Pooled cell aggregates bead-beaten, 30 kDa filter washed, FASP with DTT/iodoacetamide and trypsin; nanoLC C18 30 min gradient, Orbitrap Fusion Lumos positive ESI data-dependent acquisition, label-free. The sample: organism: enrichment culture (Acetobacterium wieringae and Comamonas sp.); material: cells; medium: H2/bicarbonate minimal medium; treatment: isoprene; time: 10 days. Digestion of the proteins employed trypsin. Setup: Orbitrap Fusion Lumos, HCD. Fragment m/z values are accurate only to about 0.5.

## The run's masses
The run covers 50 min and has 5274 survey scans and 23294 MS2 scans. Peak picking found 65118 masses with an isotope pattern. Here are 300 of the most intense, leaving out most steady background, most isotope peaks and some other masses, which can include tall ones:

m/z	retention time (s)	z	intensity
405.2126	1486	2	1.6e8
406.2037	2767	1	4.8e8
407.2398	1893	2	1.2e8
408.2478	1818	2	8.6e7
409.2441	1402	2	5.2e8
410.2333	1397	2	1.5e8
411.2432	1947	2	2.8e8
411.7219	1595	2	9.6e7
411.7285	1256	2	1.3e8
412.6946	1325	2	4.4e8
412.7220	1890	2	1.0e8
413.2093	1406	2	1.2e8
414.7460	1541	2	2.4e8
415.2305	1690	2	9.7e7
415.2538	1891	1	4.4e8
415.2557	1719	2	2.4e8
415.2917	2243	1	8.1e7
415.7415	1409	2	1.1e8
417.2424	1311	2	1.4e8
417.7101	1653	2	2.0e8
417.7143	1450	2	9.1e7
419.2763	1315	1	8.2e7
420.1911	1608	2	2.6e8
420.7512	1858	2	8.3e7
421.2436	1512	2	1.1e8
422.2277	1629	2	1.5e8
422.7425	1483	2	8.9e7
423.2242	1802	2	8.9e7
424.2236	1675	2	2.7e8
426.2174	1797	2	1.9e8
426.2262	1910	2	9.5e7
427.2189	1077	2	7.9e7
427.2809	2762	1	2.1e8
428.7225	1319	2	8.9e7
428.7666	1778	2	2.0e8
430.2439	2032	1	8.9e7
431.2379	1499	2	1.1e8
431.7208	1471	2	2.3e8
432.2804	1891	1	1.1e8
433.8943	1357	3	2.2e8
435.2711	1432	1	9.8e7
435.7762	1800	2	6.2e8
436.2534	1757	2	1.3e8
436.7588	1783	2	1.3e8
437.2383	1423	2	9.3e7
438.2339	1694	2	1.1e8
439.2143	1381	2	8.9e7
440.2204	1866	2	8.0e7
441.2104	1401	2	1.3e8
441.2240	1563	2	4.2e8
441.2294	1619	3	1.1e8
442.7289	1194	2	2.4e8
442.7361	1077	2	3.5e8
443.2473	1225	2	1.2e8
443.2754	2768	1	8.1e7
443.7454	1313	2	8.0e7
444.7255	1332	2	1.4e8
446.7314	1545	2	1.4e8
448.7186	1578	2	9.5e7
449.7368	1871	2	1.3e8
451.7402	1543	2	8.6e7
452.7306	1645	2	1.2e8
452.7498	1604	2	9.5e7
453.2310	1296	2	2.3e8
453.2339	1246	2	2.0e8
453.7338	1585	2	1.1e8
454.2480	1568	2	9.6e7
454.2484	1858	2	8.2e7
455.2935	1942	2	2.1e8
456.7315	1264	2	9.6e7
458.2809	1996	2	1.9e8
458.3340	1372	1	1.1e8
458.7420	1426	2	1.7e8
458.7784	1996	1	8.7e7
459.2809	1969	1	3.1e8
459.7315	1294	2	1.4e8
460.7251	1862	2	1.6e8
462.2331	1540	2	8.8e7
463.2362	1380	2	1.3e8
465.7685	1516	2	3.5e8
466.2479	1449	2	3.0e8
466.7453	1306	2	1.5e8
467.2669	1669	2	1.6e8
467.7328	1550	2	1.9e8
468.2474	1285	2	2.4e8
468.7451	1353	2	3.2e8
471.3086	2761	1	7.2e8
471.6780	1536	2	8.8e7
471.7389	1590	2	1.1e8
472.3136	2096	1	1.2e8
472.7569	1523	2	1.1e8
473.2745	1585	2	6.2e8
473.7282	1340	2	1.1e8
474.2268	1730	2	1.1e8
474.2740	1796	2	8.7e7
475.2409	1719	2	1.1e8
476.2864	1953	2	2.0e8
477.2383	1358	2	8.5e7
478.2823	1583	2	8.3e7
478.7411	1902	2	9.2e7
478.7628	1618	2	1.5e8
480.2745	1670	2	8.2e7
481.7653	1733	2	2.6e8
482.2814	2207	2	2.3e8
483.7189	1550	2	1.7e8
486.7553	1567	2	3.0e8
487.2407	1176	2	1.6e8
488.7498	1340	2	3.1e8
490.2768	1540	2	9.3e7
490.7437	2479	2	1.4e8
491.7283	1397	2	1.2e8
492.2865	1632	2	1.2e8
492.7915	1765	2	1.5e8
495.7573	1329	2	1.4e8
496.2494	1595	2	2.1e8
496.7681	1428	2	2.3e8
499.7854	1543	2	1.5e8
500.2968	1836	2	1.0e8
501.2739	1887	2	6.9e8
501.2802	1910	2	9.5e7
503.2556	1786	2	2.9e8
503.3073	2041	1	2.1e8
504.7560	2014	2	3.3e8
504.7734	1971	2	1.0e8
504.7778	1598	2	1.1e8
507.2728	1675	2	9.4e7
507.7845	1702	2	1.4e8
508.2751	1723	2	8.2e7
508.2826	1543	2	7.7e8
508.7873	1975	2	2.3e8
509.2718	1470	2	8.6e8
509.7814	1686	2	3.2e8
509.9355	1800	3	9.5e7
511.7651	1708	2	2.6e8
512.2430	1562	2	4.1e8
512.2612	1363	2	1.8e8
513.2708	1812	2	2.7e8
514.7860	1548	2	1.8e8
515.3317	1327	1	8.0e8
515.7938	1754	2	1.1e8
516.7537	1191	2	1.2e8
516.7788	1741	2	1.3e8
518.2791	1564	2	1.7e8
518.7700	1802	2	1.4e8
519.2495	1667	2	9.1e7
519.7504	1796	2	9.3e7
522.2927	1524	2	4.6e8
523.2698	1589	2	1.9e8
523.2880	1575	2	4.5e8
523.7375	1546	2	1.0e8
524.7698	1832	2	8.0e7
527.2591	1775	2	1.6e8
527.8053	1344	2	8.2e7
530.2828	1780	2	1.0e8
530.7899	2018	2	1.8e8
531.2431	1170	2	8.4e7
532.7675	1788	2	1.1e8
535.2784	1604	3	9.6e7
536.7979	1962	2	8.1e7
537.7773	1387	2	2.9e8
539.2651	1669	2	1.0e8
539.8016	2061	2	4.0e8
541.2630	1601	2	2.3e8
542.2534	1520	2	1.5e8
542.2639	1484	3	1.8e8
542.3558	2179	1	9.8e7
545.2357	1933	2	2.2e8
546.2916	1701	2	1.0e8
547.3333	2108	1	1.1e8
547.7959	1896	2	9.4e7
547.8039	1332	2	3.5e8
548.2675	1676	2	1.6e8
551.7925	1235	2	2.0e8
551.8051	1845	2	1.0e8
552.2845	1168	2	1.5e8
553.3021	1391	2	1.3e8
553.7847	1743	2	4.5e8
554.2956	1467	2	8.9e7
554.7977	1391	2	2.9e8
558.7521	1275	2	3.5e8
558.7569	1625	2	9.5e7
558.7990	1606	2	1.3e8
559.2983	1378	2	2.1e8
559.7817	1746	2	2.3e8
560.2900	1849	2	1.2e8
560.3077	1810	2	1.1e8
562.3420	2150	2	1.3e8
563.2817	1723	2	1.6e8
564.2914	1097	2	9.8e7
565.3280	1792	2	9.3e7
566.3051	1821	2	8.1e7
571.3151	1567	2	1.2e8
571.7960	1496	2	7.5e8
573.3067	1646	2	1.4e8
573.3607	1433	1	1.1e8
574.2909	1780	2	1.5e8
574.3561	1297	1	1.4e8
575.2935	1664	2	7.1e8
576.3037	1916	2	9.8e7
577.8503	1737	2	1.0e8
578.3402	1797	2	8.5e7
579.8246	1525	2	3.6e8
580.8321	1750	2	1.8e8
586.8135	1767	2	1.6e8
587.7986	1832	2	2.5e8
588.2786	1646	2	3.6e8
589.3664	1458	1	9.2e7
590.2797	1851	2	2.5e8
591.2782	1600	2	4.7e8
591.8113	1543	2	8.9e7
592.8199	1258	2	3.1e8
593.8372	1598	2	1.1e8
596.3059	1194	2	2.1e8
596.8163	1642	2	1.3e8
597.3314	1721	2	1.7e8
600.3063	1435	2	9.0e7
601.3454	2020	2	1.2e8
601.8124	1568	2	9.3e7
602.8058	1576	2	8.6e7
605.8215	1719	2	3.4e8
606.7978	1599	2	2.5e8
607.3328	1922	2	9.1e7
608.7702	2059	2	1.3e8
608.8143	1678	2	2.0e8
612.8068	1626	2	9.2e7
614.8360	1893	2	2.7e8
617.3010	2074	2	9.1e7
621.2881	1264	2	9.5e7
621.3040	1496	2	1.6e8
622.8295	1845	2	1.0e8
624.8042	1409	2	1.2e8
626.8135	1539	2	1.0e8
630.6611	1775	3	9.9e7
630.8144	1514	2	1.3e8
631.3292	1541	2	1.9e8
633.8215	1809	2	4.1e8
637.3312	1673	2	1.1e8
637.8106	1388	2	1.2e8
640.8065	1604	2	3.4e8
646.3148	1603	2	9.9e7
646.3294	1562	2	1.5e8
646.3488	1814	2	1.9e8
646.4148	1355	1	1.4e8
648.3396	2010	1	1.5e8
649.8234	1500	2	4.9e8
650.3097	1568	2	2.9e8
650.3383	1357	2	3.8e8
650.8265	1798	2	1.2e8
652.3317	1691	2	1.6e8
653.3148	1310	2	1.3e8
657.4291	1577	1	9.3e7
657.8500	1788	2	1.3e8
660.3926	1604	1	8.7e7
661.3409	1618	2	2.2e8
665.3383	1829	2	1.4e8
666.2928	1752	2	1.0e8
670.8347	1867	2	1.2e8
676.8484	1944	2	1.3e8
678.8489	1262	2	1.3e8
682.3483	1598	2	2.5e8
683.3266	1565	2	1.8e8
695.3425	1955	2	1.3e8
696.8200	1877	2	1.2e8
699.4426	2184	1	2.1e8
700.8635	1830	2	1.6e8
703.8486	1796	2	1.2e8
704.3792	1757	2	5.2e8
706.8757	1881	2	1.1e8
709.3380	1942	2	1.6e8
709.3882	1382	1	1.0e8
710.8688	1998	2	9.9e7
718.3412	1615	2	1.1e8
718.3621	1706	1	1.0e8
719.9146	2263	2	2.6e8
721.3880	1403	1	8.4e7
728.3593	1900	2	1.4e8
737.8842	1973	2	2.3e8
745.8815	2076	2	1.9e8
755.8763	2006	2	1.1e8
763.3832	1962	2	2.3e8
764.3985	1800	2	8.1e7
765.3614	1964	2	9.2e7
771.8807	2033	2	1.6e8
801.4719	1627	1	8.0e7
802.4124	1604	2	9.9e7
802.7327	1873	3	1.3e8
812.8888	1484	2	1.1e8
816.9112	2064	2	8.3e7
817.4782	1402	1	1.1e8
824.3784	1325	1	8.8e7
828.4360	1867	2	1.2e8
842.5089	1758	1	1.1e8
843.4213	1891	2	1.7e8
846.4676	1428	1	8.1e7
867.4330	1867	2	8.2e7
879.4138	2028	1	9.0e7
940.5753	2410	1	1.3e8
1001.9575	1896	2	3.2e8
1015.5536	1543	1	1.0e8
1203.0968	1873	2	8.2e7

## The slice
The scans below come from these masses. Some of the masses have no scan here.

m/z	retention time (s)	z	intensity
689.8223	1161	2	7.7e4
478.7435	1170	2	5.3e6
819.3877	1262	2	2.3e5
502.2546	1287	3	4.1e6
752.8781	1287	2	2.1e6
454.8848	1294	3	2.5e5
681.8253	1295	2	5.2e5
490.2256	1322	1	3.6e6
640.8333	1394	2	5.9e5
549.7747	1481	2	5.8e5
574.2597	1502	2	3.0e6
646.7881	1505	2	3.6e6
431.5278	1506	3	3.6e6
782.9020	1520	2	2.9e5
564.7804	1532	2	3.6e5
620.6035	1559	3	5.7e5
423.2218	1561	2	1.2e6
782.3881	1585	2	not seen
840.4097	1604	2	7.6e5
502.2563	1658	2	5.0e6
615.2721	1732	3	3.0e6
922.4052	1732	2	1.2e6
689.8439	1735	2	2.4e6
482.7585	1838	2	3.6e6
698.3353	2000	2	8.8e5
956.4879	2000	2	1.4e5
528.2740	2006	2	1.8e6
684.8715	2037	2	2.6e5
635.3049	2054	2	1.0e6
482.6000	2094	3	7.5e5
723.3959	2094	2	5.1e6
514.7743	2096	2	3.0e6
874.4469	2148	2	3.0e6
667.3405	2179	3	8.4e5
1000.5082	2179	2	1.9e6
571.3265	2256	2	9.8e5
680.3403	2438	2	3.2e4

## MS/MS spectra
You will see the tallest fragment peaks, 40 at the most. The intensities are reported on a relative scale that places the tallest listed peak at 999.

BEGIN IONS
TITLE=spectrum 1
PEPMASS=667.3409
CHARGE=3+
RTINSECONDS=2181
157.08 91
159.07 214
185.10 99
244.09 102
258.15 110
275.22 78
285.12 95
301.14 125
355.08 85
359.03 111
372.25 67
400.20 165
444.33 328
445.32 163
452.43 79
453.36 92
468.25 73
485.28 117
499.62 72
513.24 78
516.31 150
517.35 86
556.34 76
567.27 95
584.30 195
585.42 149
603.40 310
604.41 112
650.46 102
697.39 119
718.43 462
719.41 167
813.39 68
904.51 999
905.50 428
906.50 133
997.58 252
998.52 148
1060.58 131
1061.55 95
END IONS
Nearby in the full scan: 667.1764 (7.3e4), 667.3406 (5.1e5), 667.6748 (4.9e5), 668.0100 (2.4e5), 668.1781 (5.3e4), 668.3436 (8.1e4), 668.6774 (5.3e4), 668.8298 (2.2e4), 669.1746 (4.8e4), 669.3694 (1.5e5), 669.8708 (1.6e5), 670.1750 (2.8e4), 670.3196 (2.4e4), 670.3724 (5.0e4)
Best hit: ALDQGVIDQGVWDSAGLQK (confident, 99%)
Explained peaks:
275.22	y2+
445.32	y4+
516.31	y5+
603.40	y6+
718.43	y7+
904.51	y8+
1060.58	y10+
185.10	b2+
485.28	b5+
584.30	b6+
697.39	b7+
997.58	b10+
499.62	b10++
258.15	y2-NH3+
468.25	b5-NH3+
567.27	b6-NH3+
157.08	a2+
556.34	a6+
159.07	W immonium
604.41	y6+ M+1
719.41	y7+ M+1
905.50	y8+ M+1
998.52	b10+ M+1
1061.55	y10+ M+1

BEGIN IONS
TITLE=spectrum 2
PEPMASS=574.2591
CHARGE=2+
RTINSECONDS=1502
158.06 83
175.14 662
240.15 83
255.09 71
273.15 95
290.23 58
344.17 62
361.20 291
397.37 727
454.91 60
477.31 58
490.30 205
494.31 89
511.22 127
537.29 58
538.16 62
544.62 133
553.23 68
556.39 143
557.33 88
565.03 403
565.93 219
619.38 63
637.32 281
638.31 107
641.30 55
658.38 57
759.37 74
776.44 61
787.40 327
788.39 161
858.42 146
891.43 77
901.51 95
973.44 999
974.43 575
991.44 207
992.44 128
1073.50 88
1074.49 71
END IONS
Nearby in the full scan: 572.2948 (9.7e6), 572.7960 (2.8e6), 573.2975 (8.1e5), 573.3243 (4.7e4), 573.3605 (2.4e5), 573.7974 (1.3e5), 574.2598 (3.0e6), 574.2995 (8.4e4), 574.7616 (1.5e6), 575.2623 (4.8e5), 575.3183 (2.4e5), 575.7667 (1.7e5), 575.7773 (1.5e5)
Best hit: [-17.0265]-QQDRFEADR (confident, 99%)
Explained peaks:
175.14	y1+
290.23	y2+
361.20	y3+
490.30	y4+
637.32	y5+
397.37	y6++
454.91	y7++
240.15	b2+
511.22	b4+
658.38	b5+
787.40	b6+
858.42	b7+
973.44	b8+
158.06	y1-NH3+
273.15	y2-NH3+
344.17	y3-NH3+
619.38	y5-H2O+
776.44	y6-NH3+
891.43	y7-NH3+
494.31	b4-NH3+
641.30	b5-NH3+
759.37	a6+
565.03	p-H2O++
638.31	y5+ M+1
788.39	b6+ M+1
974.43	b8+ M+1

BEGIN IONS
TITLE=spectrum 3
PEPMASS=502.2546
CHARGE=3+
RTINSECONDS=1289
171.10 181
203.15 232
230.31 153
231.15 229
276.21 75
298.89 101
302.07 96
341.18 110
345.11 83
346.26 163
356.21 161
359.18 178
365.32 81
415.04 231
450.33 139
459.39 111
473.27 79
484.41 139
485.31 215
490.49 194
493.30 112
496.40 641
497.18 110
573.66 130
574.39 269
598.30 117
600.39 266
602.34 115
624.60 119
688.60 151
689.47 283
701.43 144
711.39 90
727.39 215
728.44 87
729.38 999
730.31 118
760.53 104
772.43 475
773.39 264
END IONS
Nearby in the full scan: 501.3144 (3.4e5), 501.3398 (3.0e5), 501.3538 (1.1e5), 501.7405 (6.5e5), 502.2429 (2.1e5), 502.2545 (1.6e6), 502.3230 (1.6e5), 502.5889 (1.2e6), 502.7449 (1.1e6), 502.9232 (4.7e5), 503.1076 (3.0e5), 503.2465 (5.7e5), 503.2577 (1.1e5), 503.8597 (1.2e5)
Best hit: EGATKEEADDIKAK (confident, 99%)
Explained peaks:
346.26	y3+
459.39	y4+
574.39	y5+
689.47	y6+
760.53	y7+
624.60	y11++
688.60	y13++
359.18	b4+
341.18	b4-H2O+
598.30	b6-H2O+
230.31	y4++ or a3+
496.40	p-H2O+++

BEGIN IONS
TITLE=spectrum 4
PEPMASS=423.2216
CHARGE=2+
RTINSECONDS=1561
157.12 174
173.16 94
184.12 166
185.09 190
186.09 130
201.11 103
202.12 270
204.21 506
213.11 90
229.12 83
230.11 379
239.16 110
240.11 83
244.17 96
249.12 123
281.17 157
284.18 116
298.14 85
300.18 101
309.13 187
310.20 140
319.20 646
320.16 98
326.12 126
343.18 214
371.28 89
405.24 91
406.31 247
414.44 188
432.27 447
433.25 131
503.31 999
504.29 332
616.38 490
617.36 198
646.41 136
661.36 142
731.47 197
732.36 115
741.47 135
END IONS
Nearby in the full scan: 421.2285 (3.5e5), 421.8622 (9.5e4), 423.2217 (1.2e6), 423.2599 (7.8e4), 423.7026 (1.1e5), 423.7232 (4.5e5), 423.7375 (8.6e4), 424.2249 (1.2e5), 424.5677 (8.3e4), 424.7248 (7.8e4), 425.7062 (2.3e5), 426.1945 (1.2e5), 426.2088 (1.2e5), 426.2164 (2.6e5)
Best hit: NDLAIDGK (probable, 95%)
Explained peaks:
204.21	y2+
319.20	y3+
432.27	y4+
503.31	y5+
616.38	y6+
731.47	y7+
230.11	b2+
343.18	b3+
213.11	b2-NH3+
326.12	b3-NH3+
202.12	a2+
414.44	p-H2O++
433.25	y4+ M+1
504.29	y5+ M+1
617.36	y6+ M+1
732.36	y7+ M+1

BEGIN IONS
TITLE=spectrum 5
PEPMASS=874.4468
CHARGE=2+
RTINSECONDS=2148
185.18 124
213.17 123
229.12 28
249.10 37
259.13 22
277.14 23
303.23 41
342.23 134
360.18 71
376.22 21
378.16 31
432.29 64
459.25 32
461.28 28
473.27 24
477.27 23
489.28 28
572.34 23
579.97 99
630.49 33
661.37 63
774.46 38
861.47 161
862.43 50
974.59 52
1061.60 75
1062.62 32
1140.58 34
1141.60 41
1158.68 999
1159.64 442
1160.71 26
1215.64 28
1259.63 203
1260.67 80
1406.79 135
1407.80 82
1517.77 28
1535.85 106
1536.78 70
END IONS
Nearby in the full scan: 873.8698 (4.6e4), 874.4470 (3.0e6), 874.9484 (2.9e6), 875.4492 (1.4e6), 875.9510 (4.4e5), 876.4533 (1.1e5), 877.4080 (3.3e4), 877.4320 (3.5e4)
Best hit: IVEFTPSLSINDEQR (confident, 99%)
Explained peaks:
303.23	y2+
432.29	y3+
661.37	y5+
861.47	y7+
1061.60	y9+
1158.68	y10+
579.97	y10++
1259.63	y11+
630.49	y11++
1406.79	y12+
1535.85	y13+
213.17	b2+
342.23	b3+
489.28	b4+
1140.58	y10-H2O+
1141.60	y10-NH3+
1517.77	y13-H2O+
572.34	b5-H2O+
185.18	a2+
461.28	a4+
862.43	y7+ M+1
1062.62	y9+ M+1
1159.64	y10+ M+1
1260.67	y11+ M+1
1407.80	y12+ M+1
1536.78	y13+ M+1

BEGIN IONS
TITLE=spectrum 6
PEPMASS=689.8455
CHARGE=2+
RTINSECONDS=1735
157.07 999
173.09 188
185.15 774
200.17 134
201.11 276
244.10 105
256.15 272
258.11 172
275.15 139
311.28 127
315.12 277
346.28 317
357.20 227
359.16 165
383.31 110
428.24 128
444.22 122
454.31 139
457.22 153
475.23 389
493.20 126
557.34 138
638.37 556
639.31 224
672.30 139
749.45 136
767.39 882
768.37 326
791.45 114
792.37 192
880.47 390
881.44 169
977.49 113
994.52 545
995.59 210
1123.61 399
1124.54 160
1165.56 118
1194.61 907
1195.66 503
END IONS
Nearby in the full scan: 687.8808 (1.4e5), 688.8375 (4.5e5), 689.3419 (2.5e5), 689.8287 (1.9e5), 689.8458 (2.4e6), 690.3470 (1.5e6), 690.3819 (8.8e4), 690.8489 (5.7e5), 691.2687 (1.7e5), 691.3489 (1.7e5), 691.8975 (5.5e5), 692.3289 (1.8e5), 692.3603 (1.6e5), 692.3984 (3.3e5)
Best hit: AIAENIEYEAQK (confident, 99%)
Explained peaks:
275.15	y2+
346.28	y3+
475.23	y4+
638.37	y5+
767.39	y6+
880.47	y7+
994.52	y8+
1123.61	y9+
1194.61	y10+
185.15	b2+
256.15	b3+
258.11	y2-NH3+
457.22	y4-H2O+
749.45	y6-H2O+
977.49	y8-NH3+
157.07	a2+
357.20	a4+
639.31	y5+ M+1
768.37	y6+ M+1
881.44	y7+ M+1
995.59	y8+ M+1
1124.54	y9+ M+1
1195.66	y10+ M+1

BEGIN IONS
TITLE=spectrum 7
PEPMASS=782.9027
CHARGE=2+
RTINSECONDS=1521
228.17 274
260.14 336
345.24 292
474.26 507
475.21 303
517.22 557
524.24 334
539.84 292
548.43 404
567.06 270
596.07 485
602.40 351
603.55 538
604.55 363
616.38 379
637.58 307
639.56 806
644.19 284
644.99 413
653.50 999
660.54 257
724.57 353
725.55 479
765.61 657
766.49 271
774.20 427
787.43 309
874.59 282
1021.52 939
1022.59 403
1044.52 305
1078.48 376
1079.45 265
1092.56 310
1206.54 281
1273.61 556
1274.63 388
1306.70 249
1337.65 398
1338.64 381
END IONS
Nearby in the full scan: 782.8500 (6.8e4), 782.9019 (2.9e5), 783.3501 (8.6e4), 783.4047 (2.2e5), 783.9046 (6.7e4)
Best hit: DRSDKPYTDQVIK (confident, 98%)
Explained peaks:
260.14	y2+
602.40	y5+
725.55	y12++
474.26	b4+
1078.48	b9+
539.84	b9++
1206.54	b10+
653.50	b11++
774.20	p-H2O++
1079.45	b9+ M+1

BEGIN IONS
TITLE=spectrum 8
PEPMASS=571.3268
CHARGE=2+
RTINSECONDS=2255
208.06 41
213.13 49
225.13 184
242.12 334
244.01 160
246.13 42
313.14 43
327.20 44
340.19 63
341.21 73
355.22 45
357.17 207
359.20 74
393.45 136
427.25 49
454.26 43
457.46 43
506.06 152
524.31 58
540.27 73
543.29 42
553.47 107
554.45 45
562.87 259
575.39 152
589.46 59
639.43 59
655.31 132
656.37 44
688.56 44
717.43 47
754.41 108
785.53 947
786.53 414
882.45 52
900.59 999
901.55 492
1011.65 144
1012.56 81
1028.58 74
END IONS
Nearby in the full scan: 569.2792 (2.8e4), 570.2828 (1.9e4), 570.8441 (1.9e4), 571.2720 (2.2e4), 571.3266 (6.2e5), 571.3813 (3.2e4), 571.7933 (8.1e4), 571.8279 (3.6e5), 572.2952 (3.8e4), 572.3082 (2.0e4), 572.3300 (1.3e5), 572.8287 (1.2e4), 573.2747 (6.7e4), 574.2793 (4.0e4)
Best hit: LQDPLSELVK (confident, 99%)
Explained peaks:
246.13	y2+
359.20	y3+
575.39	y5+
688.56	y6+
785.53	y7+
393.45	y7++
900.59	y8+
1028.58	y9+
242.12	b2+
357.17	b3+
454.26	b4+
341.21	y3-H2O+
882.45	y8-H2O+
1011.65	y9-NH3+
506.06	y9-H2O++
225.13	b2-NH3+
340.19	b3-NH3+
786.53	y7+ M+1
901.55	y8+ M+1
1012.56	y9-NH3+ M+1

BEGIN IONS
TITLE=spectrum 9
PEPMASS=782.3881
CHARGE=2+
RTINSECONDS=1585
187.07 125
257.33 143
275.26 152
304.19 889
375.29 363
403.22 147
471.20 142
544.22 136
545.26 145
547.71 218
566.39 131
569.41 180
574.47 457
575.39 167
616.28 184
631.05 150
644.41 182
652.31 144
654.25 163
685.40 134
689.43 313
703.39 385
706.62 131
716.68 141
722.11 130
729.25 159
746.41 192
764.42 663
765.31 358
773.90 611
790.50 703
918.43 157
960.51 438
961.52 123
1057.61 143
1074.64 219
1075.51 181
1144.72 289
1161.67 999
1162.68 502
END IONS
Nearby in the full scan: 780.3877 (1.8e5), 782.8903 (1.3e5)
Best hit: MGDVSNGITN[+0.9840]GEIKK (probable, 95%)
Explained peaks:
275.26	y2+
574.47	y5+
689.43	y6+
790.50	y7+
960.51	y9+
1074.64	y10+
1161.67	y11+
631.05	y12++
304.19	b3+
403.22	b4+
257.33	y2-H2O+
1057.61	y10-NH3+
1144.72	y11-NH3+
746.41	a8+
575.39	y5+ M+1
961.52	y9+ M+1
1075.51	y10+ M+1
1162.68	y11+ M+1

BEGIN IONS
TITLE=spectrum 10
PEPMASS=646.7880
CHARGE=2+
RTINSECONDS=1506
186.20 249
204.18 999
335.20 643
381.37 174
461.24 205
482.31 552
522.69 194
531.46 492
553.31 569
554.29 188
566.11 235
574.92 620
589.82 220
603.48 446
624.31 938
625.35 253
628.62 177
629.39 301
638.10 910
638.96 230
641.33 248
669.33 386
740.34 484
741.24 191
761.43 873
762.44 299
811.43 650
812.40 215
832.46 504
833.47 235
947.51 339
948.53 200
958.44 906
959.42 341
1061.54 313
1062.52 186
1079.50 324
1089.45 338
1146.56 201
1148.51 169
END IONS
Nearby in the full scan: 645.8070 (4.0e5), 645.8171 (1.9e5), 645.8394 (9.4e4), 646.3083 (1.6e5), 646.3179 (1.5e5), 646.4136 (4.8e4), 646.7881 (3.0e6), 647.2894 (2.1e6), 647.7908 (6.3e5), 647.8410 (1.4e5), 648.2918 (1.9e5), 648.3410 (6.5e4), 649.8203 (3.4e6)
Best hit: SGSNDAHAAFMGK (confident, 99%)
Explained peaks:
335.20	y3+
482.31	y4+
553.31	y5+
624.31	y6+
761.43	y7+
381.37	y7++
832.46	y8+
947.51	y9+
1061.54	y10+
531.46	y10++
1148.51	y11+
574.92	y11++
603.48	y12++
461.24	b5+
669.33	b7+
740.34	b8+
811.43	b9+
958.44	b10+
1089.45	b11+
1146.56	b12+
186.20	y2-H2O+
641.33	a7+
204.18	y2+ or a3+
638.10	p-H2O++
554.29	y5+ M+1
625.35	y6+ M+1
741.24	b8+ M+1
762.44	y7+ M+1
812.40	b9+ M+1
833.47	y8+ M+1
948.53	y9+ M+1
959.42	b10+ M+1
1062.52	y10+ M+1

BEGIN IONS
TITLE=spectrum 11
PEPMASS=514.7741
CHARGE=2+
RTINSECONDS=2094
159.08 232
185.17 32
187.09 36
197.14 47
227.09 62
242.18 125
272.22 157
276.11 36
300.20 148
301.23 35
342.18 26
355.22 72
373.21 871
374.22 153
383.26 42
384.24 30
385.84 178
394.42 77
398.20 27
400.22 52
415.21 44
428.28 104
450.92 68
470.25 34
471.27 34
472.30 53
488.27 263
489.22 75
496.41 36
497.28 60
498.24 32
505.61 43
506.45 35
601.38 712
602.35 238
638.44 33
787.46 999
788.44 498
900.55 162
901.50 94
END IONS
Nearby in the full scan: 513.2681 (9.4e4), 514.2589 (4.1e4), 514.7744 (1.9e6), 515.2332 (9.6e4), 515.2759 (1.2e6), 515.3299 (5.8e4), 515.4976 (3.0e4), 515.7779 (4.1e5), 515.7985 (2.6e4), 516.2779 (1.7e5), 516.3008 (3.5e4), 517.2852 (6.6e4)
Best hit: GALWLDPEK (confident, 99%)
Explained peaks:
276.11	y2+
373.21	y3+
488.27	y4+
601.38	y5+
787.46	y6+
394.42	y6++
900.55	y7+
450.92	y7++
242.18	b3+
428.28	b4+
355.22	y3-H2O+
470.25	y4-H2O+
638.44	b6-H2O+
159.08	W immonium
374.22	y3+ M+1
489.22	y4+ M+1
602.35	y5+ M+1
788.44	y6+ M+1
901.50	y7+ M+1

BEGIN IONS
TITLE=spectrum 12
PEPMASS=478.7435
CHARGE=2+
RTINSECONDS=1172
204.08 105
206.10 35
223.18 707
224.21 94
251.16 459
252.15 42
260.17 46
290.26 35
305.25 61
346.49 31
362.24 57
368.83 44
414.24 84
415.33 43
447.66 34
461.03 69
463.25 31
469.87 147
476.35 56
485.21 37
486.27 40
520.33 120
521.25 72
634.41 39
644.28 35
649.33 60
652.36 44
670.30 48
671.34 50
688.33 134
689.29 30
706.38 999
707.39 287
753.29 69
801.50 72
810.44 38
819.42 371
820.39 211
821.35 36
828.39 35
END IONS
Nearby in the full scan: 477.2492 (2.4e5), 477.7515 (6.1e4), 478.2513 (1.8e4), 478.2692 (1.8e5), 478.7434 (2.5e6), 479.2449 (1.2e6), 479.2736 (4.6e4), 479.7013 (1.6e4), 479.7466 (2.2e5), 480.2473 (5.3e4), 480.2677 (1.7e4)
Best hit: HIGEGTGTGK (confident, 99%)
Explained peaks:
204.08	y2+
305.25	y3+
362.24	y4+
463.25	y5+
520.33	y6+
649.33	y7+
706.38	y8+
819.42	y9+
251.16	b2+
652.36	b7+
753.29	b8+
810.44	b9+
688.33	y8-H2O+
801.50	y9-H2O+
290.26	b3-H2O+
476.35	b5-H2O+
634.41	b7-H2O+
223.18	a2+
469.87	p-H2O++
707.39	y8+ M+1
820.39	y9+ M+1

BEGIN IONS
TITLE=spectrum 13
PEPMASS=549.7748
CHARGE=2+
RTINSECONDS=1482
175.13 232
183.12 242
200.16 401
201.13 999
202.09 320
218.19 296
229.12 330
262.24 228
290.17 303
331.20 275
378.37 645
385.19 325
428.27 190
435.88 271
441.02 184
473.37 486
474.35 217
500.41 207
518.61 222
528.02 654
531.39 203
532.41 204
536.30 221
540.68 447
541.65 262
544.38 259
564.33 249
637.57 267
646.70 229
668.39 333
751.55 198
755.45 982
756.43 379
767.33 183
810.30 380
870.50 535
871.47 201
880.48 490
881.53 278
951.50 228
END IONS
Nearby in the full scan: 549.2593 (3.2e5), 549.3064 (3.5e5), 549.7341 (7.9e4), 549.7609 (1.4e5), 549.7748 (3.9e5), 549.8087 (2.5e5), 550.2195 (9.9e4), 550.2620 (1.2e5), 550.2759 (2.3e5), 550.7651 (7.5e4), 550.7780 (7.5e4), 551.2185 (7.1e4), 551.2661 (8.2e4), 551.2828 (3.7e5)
Best hit: DIDPNAPTGAK (confident, 98%)
Explained peaks:
218.19	y2+
473.37	y5+
544.38	y6+
755.45	y8+
378.37	y8++
870.50	y9+
435.88	y9++
229.12	b2+
200.16	y2-H2O+
201.13	a2+
540.68	p-H2O++
756.43	y8+ M+1
871.47	y9+ M+1

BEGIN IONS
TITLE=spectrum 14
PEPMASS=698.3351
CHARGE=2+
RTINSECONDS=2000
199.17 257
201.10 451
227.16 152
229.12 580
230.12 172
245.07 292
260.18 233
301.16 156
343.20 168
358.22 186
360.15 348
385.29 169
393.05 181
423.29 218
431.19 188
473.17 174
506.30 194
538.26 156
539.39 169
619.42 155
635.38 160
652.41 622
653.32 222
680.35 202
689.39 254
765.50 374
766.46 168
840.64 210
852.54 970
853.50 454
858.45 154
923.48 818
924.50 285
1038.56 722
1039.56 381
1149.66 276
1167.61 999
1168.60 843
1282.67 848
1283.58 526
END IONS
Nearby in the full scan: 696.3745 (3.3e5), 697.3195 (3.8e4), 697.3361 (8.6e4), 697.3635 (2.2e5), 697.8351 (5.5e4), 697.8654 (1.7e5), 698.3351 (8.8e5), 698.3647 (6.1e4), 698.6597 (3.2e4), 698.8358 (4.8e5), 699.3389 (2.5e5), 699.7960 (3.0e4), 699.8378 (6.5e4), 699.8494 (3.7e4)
Best hit: IDEDASINDYLK (confident, 99%)
Explained peaks:
260.18	y2+
423.29	y3+
538.26	y4+
652.41	y5+
765.50	y6+
852.54	y7+
923.48	y8+
1038.56	y9+
1167.61	y10+
1282.67	y11+
229.12	b2+
358.22	b3+
473.17	b4+
858.45	b8+
635.38	y5-NH3+
1149.66	y10-H2O+
201.10	a2+
689.39	p-H2O++
653.32	y5+ M+1
766.46	y6+ M+1
853.50	y7+ M+1
924.50	y8+ M+1
1039.56	y9+ M+1
1168.60	y10+ M+1
1283.58	y11+ M+1

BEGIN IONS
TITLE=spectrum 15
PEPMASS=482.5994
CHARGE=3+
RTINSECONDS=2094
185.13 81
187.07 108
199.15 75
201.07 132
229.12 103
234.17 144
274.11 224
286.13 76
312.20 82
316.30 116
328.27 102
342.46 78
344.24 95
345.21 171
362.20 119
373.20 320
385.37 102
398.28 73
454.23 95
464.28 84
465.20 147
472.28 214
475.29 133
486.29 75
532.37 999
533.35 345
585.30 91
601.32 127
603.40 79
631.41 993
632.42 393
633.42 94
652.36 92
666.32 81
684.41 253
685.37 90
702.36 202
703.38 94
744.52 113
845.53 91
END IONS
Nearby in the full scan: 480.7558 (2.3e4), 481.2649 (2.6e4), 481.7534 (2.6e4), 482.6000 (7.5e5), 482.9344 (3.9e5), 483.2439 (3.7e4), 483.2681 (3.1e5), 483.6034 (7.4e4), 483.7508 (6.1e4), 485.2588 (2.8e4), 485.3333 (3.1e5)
Best hit: SGEVVETIVGLQSK (confident, 99%)
Explained peaks:
234.17	y2+
362.20	y3+
475.29	y4+
532.37	y5+
631.41	y6+
316.30	y6++
744.52	y7+
845.53	y8+
274.11	b3+
373.20	b4+
472.28	b5+
601.32	b6+
702.36	b7+
486.29	b10++
344.24	y3-H2O+
454.23	b5-H2O+
345.21	y3-NH3+ or a4+
533.35	y5+ M+1
632.42	y6+ M+1
703.38	b7+ M+1

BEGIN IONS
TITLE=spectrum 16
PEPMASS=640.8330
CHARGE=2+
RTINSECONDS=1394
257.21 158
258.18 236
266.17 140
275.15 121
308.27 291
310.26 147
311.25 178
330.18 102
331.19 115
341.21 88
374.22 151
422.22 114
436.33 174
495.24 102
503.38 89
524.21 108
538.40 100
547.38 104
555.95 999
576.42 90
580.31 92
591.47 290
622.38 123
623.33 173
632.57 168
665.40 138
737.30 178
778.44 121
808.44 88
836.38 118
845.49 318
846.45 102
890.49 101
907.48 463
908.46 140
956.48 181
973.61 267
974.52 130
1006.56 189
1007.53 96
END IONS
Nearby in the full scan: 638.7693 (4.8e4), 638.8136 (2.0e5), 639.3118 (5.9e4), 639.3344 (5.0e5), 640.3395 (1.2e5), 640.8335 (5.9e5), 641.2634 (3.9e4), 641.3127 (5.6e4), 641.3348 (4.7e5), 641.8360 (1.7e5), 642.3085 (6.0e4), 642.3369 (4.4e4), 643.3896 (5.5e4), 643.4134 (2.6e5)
Best hit: VAHQNDLEVQK (confident, 99%)
Explained peaks:
275.15	y2+
374.22	y3+
503.38	y4+
845.49	y7+
973.61	y8+
555.95	y9++
591.47	y10++
308.27	b3+
436.33	b4+
665.40	b6+
778.44	b7+
907.48	b8+
1006.56	b9+
257.21	y2-H2O+
258.18	y2-NH3+
956.48	y8-NH3+
890.49	b8-NH3+
846.45	y7+ M+1
908.46	b8+ M+1
974.52	y8+ M+1
1007.53	b9+ M+1

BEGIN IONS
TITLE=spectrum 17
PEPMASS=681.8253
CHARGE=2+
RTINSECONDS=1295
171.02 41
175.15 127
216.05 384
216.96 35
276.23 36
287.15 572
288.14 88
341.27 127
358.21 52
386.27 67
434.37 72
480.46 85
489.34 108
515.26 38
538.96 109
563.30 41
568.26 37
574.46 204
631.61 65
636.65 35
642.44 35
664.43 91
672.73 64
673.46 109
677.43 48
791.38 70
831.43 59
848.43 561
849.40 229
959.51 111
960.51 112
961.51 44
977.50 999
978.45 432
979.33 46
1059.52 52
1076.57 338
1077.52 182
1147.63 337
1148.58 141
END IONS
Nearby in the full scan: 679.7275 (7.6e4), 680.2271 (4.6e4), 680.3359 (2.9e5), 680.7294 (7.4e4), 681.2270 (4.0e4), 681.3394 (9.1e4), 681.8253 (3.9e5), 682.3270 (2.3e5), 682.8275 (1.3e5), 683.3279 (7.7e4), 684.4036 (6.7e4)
Best hit: TNAVEGNNEMKR (confident, 99%)
Explained peaks:
175.15	y1+
434.37	y3+
563.30	y4+
677.43	y5+
791.38	y6+
848.43	y7+
977.50	y8+
489.34	y8++
1076.57	y9+
538.96	y9++
1147.63	y10+
574.46	y10++
631.61	y11++
216.05	b2+
287.15	b3+
386.27	b4+
515.26	b5+
831.43	y7-NH3+
959.51	y8-H2O+
960.51	y8-NH3+
480.46	y8-H2O++
1059.52	y9-NH3+
358.21	a4+
849.40	y7+ M+1
961.51	y8-NH3+ M+1
978.45	y8+ M+1
1077.52	y9+ M+1
1148.58	y10+ M+1

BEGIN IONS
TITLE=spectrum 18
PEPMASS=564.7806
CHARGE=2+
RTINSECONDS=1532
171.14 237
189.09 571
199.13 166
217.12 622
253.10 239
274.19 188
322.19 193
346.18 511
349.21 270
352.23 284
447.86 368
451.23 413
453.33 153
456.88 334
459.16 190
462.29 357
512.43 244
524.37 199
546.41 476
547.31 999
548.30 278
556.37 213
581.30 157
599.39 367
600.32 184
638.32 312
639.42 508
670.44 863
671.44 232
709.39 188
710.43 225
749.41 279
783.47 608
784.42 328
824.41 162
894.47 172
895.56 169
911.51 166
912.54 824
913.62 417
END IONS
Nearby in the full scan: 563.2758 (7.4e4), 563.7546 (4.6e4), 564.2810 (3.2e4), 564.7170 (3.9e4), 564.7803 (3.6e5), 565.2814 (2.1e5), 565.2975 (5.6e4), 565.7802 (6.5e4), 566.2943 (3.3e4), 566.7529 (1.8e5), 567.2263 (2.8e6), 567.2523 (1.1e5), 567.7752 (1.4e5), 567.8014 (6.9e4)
Best hit: SEELAHLSDK (confident, 99%)
Explained peaks:
349.21	y3+
462.29	y4+
599.39	y5+
670.44	y6+
783.47	y7+
912.54	y8+
456.88	y8++
217.12	b2+
346.18	b3+
459.16	b4+
581.30	y5-H2O+
894.47	y8-H2O+
199.13	b2-H2O+
189.09	a2+
600.32	y5+ M+1
671.44	y6+ M+1
784.42	y7+ M+1
913.62	y8+ M+1

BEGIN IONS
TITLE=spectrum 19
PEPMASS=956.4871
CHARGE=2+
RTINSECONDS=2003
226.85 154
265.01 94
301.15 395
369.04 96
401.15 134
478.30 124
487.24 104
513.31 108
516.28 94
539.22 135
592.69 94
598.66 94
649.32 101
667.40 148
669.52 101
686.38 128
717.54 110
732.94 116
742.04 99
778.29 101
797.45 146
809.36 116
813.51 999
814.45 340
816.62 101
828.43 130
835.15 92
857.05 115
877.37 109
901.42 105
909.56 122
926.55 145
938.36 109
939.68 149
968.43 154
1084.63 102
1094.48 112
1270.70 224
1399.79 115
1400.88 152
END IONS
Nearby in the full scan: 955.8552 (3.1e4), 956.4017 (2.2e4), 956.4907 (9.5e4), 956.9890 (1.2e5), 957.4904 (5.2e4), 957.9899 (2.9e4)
Best hit: N[+0.9840]GQVIEGESAIPGAALEQK (probable, 85%)
Explained peaks:
813.51	y8+
926.55	y9+
1084.63	y11+
1270.70	y13+
1399.79	y14+
301.15	b3+
513.31	b5+
828.43	b8+
909.56	y9-NH3+
797.45	y16-H2O++
968.43	b10-H2O+
814.45	y8+ M+1

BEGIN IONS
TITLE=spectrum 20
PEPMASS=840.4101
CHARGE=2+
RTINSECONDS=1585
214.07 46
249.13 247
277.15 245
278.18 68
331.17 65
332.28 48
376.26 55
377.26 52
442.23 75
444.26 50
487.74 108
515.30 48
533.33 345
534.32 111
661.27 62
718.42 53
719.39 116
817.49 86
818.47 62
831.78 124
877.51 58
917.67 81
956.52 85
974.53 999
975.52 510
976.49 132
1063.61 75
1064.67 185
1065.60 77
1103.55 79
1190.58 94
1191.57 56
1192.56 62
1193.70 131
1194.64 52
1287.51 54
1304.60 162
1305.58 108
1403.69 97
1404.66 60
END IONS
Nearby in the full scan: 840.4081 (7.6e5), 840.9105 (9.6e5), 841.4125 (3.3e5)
Best hit: IYVNSEPGTGEPTTSK (confident, 99%)
Explained peaks:
533.33	y5+
719.39	y7+
877.51	y9+
974.53	y10+
487.74	y10++
1103.55	y11+
1190.58	y12+
1304.60	y13+
1403.69	y14+
277.15	b2+
376.26	b3+
515.30	y5-H2O+
956.52	y10-H2O+
1287.51	y13-NH3+
249.13	a2+
534.32	y5+ M+1
975.52	y10+ M+1
1191.57	y12+ M+1
1305.58	y13+ M+1
1404.66	y14+ M+1

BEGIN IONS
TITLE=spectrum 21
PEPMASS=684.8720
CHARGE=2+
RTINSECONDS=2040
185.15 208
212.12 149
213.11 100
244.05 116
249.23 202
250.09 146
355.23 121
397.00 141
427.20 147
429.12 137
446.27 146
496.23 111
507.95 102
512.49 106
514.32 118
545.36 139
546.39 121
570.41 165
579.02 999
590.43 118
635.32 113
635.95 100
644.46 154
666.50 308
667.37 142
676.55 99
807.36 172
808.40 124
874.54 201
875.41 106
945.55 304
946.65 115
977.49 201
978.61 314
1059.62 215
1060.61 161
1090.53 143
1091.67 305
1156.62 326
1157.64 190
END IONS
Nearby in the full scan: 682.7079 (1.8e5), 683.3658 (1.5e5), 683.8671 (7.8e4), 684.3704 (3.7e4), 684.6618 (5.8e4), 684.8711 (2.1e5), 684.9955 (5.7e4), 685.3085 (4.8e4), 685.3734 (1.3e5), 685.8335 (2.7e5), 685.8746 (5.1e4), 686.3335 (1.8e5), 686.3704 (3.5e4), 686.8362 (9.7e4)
Best hit: VLPNADDVVEAVK (confident, 99%)
Explained peaks:
446.27	y4+
545.36	y5+
644.46	y6+
874.54	y8+
945.55	y9+
1059.62	y10+
1156.62	y11+
579.02	y11++
635.32	y12++
807.36	b8-NH3+
185.15	a2+
875.41	y8+ M+1
946.65	y9+ M+1
1060.61	y10+ M+1
1157.64	y11+ M+1

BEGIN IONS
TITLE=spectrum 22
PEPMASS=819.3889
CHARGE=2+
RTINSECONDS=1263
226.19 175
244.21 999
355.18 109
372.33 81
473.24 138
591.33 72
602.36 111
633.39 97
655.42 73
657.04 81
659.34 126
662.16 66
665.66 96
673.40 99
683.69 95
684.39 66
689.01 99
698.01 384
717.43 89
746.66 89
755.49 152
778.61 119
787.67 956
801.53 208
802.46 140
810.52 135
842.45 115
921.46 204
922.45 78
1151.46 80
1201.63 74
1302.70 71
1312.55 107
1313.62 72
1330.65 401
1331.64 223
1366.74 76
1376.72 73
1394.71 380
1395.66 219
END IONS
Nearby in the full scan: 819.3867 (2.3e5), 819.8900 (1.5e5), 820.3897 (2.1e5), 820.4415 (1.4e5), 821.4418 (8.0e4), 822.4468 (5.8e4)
Best hit: not identified

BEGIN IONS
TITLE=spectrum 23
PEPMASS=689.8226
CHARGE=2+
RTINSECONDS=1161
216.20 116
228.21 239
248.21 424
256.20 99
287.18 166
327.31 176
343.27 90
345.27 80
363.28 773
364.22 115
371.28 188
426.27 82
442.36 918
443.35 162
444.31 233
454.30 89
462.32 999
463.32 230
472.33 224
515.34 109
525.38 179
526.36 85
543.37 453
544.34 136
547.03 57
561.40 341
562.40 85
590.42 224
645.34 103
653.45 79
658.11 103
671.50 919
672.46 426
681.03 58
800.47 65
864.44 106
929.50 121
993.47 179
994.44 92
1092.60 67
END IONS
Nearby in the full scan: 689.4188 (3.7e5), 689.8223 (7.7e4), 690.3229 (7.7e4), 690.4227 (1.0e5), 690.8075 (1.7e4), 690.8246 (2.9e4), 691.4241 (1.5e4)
Relative to scan 17, the neutral mass is about 15.99 Da heavier. Recurring here: scan 17's b2+, b3+ and b5+. Moved by the same mass, divided by the ion's charge: scan 17's y7+ to 864.44, y8+ to 993.47, y9+ to 1092.60, y9++ to 547.03.
Best hit: TNAVEGNNEM[+15.9949]KR (probable, 90%)
Explained peaks:
864.44	y7+
993.47	y8+
1092.60	y9+
547.03	y9++
216.20	b2+
287.18	b3+
515.34	b5+
800.47	b8+
929.50	b9+
681.03	p-H2O++
994.44	y8+ M+1

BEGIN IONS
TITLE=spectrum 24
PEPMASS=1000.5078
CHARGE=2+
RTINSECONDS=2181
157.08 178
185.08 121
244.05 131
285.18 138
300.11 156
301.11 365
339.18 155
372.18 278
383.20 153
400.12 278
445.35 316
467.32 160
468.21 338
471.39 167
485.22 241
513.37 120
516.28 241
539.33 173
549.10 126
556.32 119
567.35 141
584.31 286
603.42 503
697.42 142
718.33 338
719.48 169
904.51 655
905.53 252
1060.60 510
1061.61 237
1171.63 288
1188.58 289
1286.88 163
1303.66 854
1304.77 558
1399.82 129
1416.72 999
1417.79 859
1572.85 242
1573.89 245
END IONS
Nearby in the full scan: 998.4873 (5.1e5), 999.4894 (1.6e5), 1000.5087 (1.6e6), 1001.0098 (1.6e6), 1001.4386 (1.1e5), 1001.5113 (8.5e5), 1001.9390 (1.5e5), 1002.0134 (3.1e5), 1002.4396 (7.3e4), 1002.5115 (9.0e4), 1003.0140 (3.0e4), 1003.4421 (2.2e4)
The same neutral mass as scan 1, in a different charge state and at about the same time. Shared peaks include that scan's b6+, b7+, y4+, y5+, y6+, y7+, y8+ and y10+.
Best hit: ALDQGVIDQGVWDSAGLQK (confident, 99%)
Explained peaks:
445.35	y4+
516.28	y5+
603.42	y6+
718.33	y7+
904.51	y8+
1060.60	y10+
1188.58	y11+
1303.66	y12+
1416.72	y13+
1572.85	y15+
185.08	b2+
300.11	b3+
485.22	b5+
584.31	b6+
697.42	b7+
1171.63	y11-NH3+
467.32	b5-H2O+
468.21	b5-NH3+
567.35	b6-NH3+
157.08	a2+
556.32	a6+
719.48	y7+ M+1
905.53	y8+ M+1
1061.61	y10+ M+1
1304.77	y12+ M+1
1417.79	y13+ M+1
1573.89	y15+ M+1

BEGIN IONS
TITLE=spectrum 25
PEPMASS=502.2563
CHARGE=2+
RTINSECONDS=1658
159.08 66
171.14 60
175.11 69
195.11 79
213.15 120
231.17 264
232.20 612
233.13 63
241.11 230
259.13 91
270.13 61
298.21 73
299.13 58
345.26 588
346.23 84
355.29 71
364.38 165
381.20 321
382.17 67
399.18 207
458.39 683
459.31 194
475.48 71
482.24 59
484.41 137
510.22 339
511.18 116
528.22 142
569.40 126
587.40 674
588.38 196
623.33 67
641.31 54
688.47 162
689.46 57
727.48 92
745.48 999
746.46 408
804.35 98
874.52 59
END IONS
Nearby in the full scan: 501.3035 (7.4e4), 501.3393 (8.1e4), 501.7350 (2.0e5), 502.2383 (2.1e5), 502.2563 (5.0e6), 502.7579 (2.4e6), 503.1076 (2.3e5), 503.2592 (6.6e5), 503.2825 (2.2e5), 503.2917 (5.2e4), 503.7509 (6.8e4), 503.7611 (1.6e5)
Best hit: EEGTELIGR (confident, 99%)
Explained peaks:
175.11	y1+
232.20	y2+
345.26	y3+
458.39	y4+
587.40	y5+
688.47	y6+
745.48	y7+
874.52	y8+
259.13	b2+
569.40	y5-H2O+
727.48	y7-H2O+
364.38	y7-H2O++
241.11	b2-H2O+
298.21	b3-H2O+
399.18	b4-H2O+
528.22	b5-H2O+
641.31	b6-H2O+
231.17	a2+
459.31	y4+ M+1
588.38	y5+ M+1
689.46	y6+ M+1
746.46	y7+ M+1

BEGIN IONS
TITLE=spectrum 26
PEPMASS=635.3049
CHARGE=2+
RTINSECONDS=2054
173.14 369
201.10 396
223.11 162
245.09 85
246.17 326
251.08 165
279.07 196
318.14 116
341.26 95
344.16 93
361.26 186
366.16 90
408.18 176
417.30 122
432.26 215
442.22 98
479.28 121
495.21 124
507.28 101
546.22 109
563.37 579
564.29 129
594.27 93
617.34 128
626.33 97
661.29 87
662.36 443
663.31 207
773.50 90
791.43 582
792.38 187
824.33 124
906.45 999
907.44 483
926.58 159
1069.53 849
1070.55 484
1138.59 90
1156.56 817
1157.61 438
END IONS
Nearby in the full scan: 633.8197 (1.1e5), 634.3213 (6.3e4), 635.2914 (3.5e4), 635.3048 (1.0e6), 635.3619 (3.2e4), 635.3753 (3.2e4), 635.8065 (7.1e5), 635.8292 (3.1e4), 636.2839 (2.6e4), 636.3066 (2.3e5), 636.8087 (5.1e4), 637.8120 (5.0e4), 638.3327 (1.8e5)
Best hit: LSYDEVMADVK (confident, 99%)
Explained peaks:
246.17	y2+
361.26	y3+
432.26	y4+
563.37	y5+
662.36	y6+
791.43	y7+
906.45	y8+
1069.53	y9+
1156.56	y10+
201.10	b2+
479.28	b4+
344.16	y3-NH3+
546.22	y5-NH3+
773.50	y7-H2O+
1138.59	y10-H2O+
173.14	a2+
626.33	p-H2O++
564.29	y5+ M+1
663.31	y6+ M+1
792.38	y7+ M+1
907.44	y8+ M+1
1070.55	y9+ M+1
1157.61	y10+ M+1

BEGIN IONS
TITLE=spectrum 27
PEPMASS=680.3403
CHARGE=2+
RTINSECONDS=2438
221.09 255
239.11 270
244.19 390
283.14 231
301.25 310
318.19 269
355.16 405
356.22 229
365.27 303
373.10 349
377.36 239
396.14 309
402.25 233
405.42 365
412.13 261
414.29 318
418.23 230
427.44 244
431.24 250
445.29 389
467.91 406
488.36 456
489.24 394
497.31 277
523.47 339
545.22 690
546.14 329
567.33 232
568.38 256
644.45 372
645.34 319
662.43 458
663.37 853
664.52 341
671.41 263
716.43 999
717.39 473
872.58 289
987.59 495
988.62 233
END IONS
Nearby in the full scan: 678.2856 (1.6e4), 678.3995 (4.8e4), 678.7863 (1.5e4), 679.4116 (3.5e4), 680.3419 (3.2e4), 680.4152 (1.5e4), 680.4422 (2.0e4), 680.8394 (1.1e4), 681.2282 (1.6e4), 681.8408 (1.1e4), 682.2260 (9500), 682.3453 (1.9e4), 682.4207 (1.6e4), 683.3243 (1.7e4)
Best hit: no peptide assigned

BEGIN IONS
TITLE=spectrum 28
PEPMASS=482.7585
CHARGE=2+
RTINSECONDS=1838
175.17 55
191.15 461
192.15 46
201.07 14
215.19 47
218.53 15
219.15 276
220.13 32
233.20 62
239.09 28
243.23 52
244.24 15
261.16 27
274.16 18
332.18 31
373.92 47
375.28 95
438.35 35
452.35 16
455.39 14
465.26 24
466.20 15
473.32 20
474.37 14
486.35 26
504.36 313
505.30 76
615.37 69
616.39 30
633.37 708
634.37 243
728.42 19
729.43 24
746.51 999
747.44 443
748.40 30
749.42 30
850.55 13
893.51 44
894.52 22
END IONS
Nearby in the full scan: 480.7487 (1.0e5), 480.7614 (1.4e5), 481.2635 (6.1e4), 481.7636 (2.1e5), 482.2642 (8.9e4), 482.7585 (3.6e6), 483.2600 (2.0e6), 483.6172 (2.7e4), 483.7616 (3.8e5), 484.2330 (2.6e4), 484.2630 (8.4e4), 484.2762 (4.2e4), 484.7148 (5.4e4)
Best hit: AFLEETVR (confident, 99%)
Explained peaks:
175.17	y1+
375.28	y3+
504.36	y4+
633.37	y5+
746.51	y6+
373.92	y6++
893.51	y7+
219.15	b2+
332.18	b3+
486.35	y4-H2O+
615.37	y5-H2O+
728.42	y6-H2O+
729.43	y6-NH3+
191.15	a2+
505.30	y4+ M+1
634.37	y5+ M+1
747.44	y6+ M+1
894.52	y7+ M+1

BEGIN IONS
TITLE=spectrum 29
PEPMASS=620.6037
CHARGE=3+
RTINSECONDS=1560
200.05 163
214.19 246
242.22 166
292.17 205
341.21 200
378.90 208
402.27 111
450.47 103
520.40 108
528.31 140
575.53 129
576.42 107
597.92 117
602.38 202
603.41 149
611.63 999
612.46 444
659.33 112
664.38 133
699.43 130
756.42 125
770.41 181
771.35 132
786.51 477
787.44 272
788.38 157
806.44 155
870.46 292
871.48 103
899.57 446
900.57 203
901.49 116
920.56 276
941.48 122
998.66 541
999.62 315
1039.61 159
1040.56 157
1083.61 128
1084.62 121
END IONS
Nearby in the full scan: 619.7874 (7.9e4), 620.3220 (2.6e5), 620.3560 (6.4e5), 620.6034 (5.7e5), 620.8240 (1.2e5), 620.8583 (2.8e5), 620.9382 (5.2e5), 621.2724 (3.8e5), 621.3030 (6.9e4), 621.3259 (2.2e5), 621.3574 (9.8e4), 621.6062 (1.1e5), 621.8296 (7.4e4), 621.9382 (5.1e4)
Best hit: ETNKEGEMAGGPMYAM[+15.9949]K (likely, 80%) / ETNKEGEMAGGPM[+15.9949]YAMK (unlikely, 10%)
The doubt is over which residue is modified.
Explained peaks for the first candidate:
528.31	y4+
756.42	y6+
378.90	y6++
870.46	y8+
941.48	y9+
602.38	b5+
806.44	y15-H2O++
770.41	b7-H2O+
659.33	y5+ or b6+
871.48	y8+ M+1

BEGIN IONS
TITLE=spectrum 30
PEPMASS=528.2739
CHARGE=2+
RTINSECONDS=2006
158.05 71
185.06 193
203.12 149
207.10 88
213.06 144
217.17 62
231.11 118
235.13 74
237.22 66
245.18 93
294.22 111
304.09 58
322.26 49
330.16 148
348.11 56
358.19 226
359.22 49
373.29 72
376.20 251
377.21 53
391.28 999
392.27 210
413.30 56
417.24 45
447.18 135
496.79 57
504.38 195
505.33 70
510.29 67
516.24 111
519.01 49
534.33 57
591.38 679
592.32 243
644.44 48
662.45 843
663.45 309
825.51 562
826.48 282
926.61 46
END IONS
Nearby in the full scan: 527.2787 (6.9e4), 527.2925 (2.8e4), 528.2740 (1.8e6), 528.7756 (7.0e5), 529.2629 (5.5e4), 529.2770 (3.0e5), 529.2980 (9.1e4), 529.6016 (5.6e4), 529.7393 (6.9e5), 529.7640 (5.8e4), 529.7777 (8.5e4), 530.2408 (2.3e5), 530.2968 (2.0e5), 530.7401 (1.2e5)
Best hit: ETYASLPFK (confident, 99%)
Explained peaks:
294.22	y2+
391.28	y3+
504.38	y4+
591.38	y5+
662.45	y6+
825.51	y7+
413.30	y7++
926.61	y8+
231.11	b2+
373.29	y3-H2O+
644.44	y6-H2O+
213.06	b2-H2O+
376.20	b3-H2O+
447.18	b4-H2O+
534.33	b5-H2O+
203.12	a2+
392.27	y3+ M+1
505.33	y4+ M+1
592.32	y5+ M+1
663.45	y6+ M+1
826.48	y7+ M+1

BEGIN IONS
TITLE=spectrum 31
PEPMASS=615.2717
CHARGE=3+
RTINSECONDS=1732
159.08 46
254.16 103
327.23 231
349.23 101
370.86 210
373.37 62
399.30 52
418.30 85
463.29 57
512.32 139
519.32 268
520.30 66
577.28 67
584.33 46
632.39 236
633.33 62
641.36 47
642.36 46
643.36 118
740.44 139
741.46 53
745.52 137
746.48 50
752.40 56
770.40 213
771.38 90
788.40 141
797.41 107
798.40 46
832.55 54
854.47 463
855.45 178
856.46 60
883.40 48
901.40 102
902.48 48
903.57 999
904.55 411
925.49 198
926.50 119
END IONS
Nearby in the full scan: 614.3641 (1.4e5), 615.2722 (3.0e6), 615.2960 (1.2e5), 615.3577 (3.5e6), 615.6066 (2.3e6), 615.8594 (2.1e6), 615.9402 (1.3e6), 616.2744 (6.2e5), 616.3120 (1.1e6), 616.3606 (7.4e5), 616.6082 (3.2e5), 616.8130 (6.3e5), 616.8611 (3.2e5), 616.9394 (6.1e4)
Best hit: ETNKEGEMAGGPMYAMK (confident, 99%)
Explained peaks:
349.23	y3+
512.32	y4+
643.36	y5+
740.44	y6+
370.86	y6++
797.41	y7+
399.30	y7++
854.47	y8+
925.49	y9+
463.29	y9++
788.40	b7+
327.23	b3-H2O+
641.36	b6-H2O+
770.40	b7-H2O+
901.40	b8-H2O+
855.45	y8+ M+1
902.48	b8-H2O+ M+1
926.50	y9+ M+1

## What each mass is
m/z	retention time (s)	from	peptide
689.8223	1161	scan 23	TNAVEGNNEM[+15.9949]KR
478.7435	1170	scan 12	HIGEGTGTGK
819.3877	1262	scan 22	no label
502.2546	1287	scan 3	EGATKEEADDIKAK
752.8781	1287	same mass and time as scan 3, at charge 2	EGATKEEADDIKAK
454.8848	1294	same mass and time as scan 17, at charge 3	TNAVEGNNEMKR
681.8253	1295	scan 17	TNAVEGNNEMKR
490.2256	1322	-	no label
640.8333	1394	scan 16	VAHQNDLEVQK
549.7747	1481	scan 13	DIDPNAPTGAK
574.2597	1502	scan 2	[-17.0265]-QQDRFEADR
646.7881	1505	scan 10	SGSNDAHAAFMGK
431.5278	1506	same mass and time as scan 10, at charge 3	SGSNDAHAAFMGK
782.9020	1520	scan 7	DRSDKPYTDQVIK
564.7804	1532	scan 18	SEELAHLSDK
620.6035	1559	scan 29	ETNKEGEMAGGPMYAM[+15.9949]K (site uncertain)
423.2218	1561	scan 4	NDLAIDGK
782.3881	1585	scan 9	MGDVSNGITN[+0.9840]GEIKK
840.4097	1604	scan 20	IYVNSEPGTGEPTTSK
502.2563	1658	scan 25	EEGTELIGR
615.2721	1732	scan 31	ETNKEGEMAGGPMYAMK
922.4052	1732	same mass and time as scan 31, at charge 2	ETNKEGEMAGGPMYAMK
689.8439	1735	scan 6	AIAENIEYEAQK
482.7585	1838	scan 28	AFLEETVR
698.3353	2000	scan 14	IDEDASINDYLK
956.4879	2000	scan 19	N[+0.9840]GQVIEGESAIPGAALEQK
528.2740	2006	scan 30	ETYASLPFK
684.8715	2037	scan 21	VLPNADDVVEAVK
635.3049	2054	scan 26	LSYDEVMADVK
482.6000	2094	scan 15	SGEVVETIVGLQSK
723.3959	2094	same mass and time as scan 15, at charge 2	SGEVVETIVGLQSK
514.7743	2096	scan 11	GALWLDPEK
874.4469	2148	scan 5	IVEFTPSLSINDEQR
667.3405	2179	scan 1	ALDQGVIDQGVWDSAGLQK
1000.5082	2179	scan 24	ALDQGVIDQGVWDSAGLQK
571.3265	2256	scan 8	LQDPLSELVK
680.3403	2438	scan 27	no label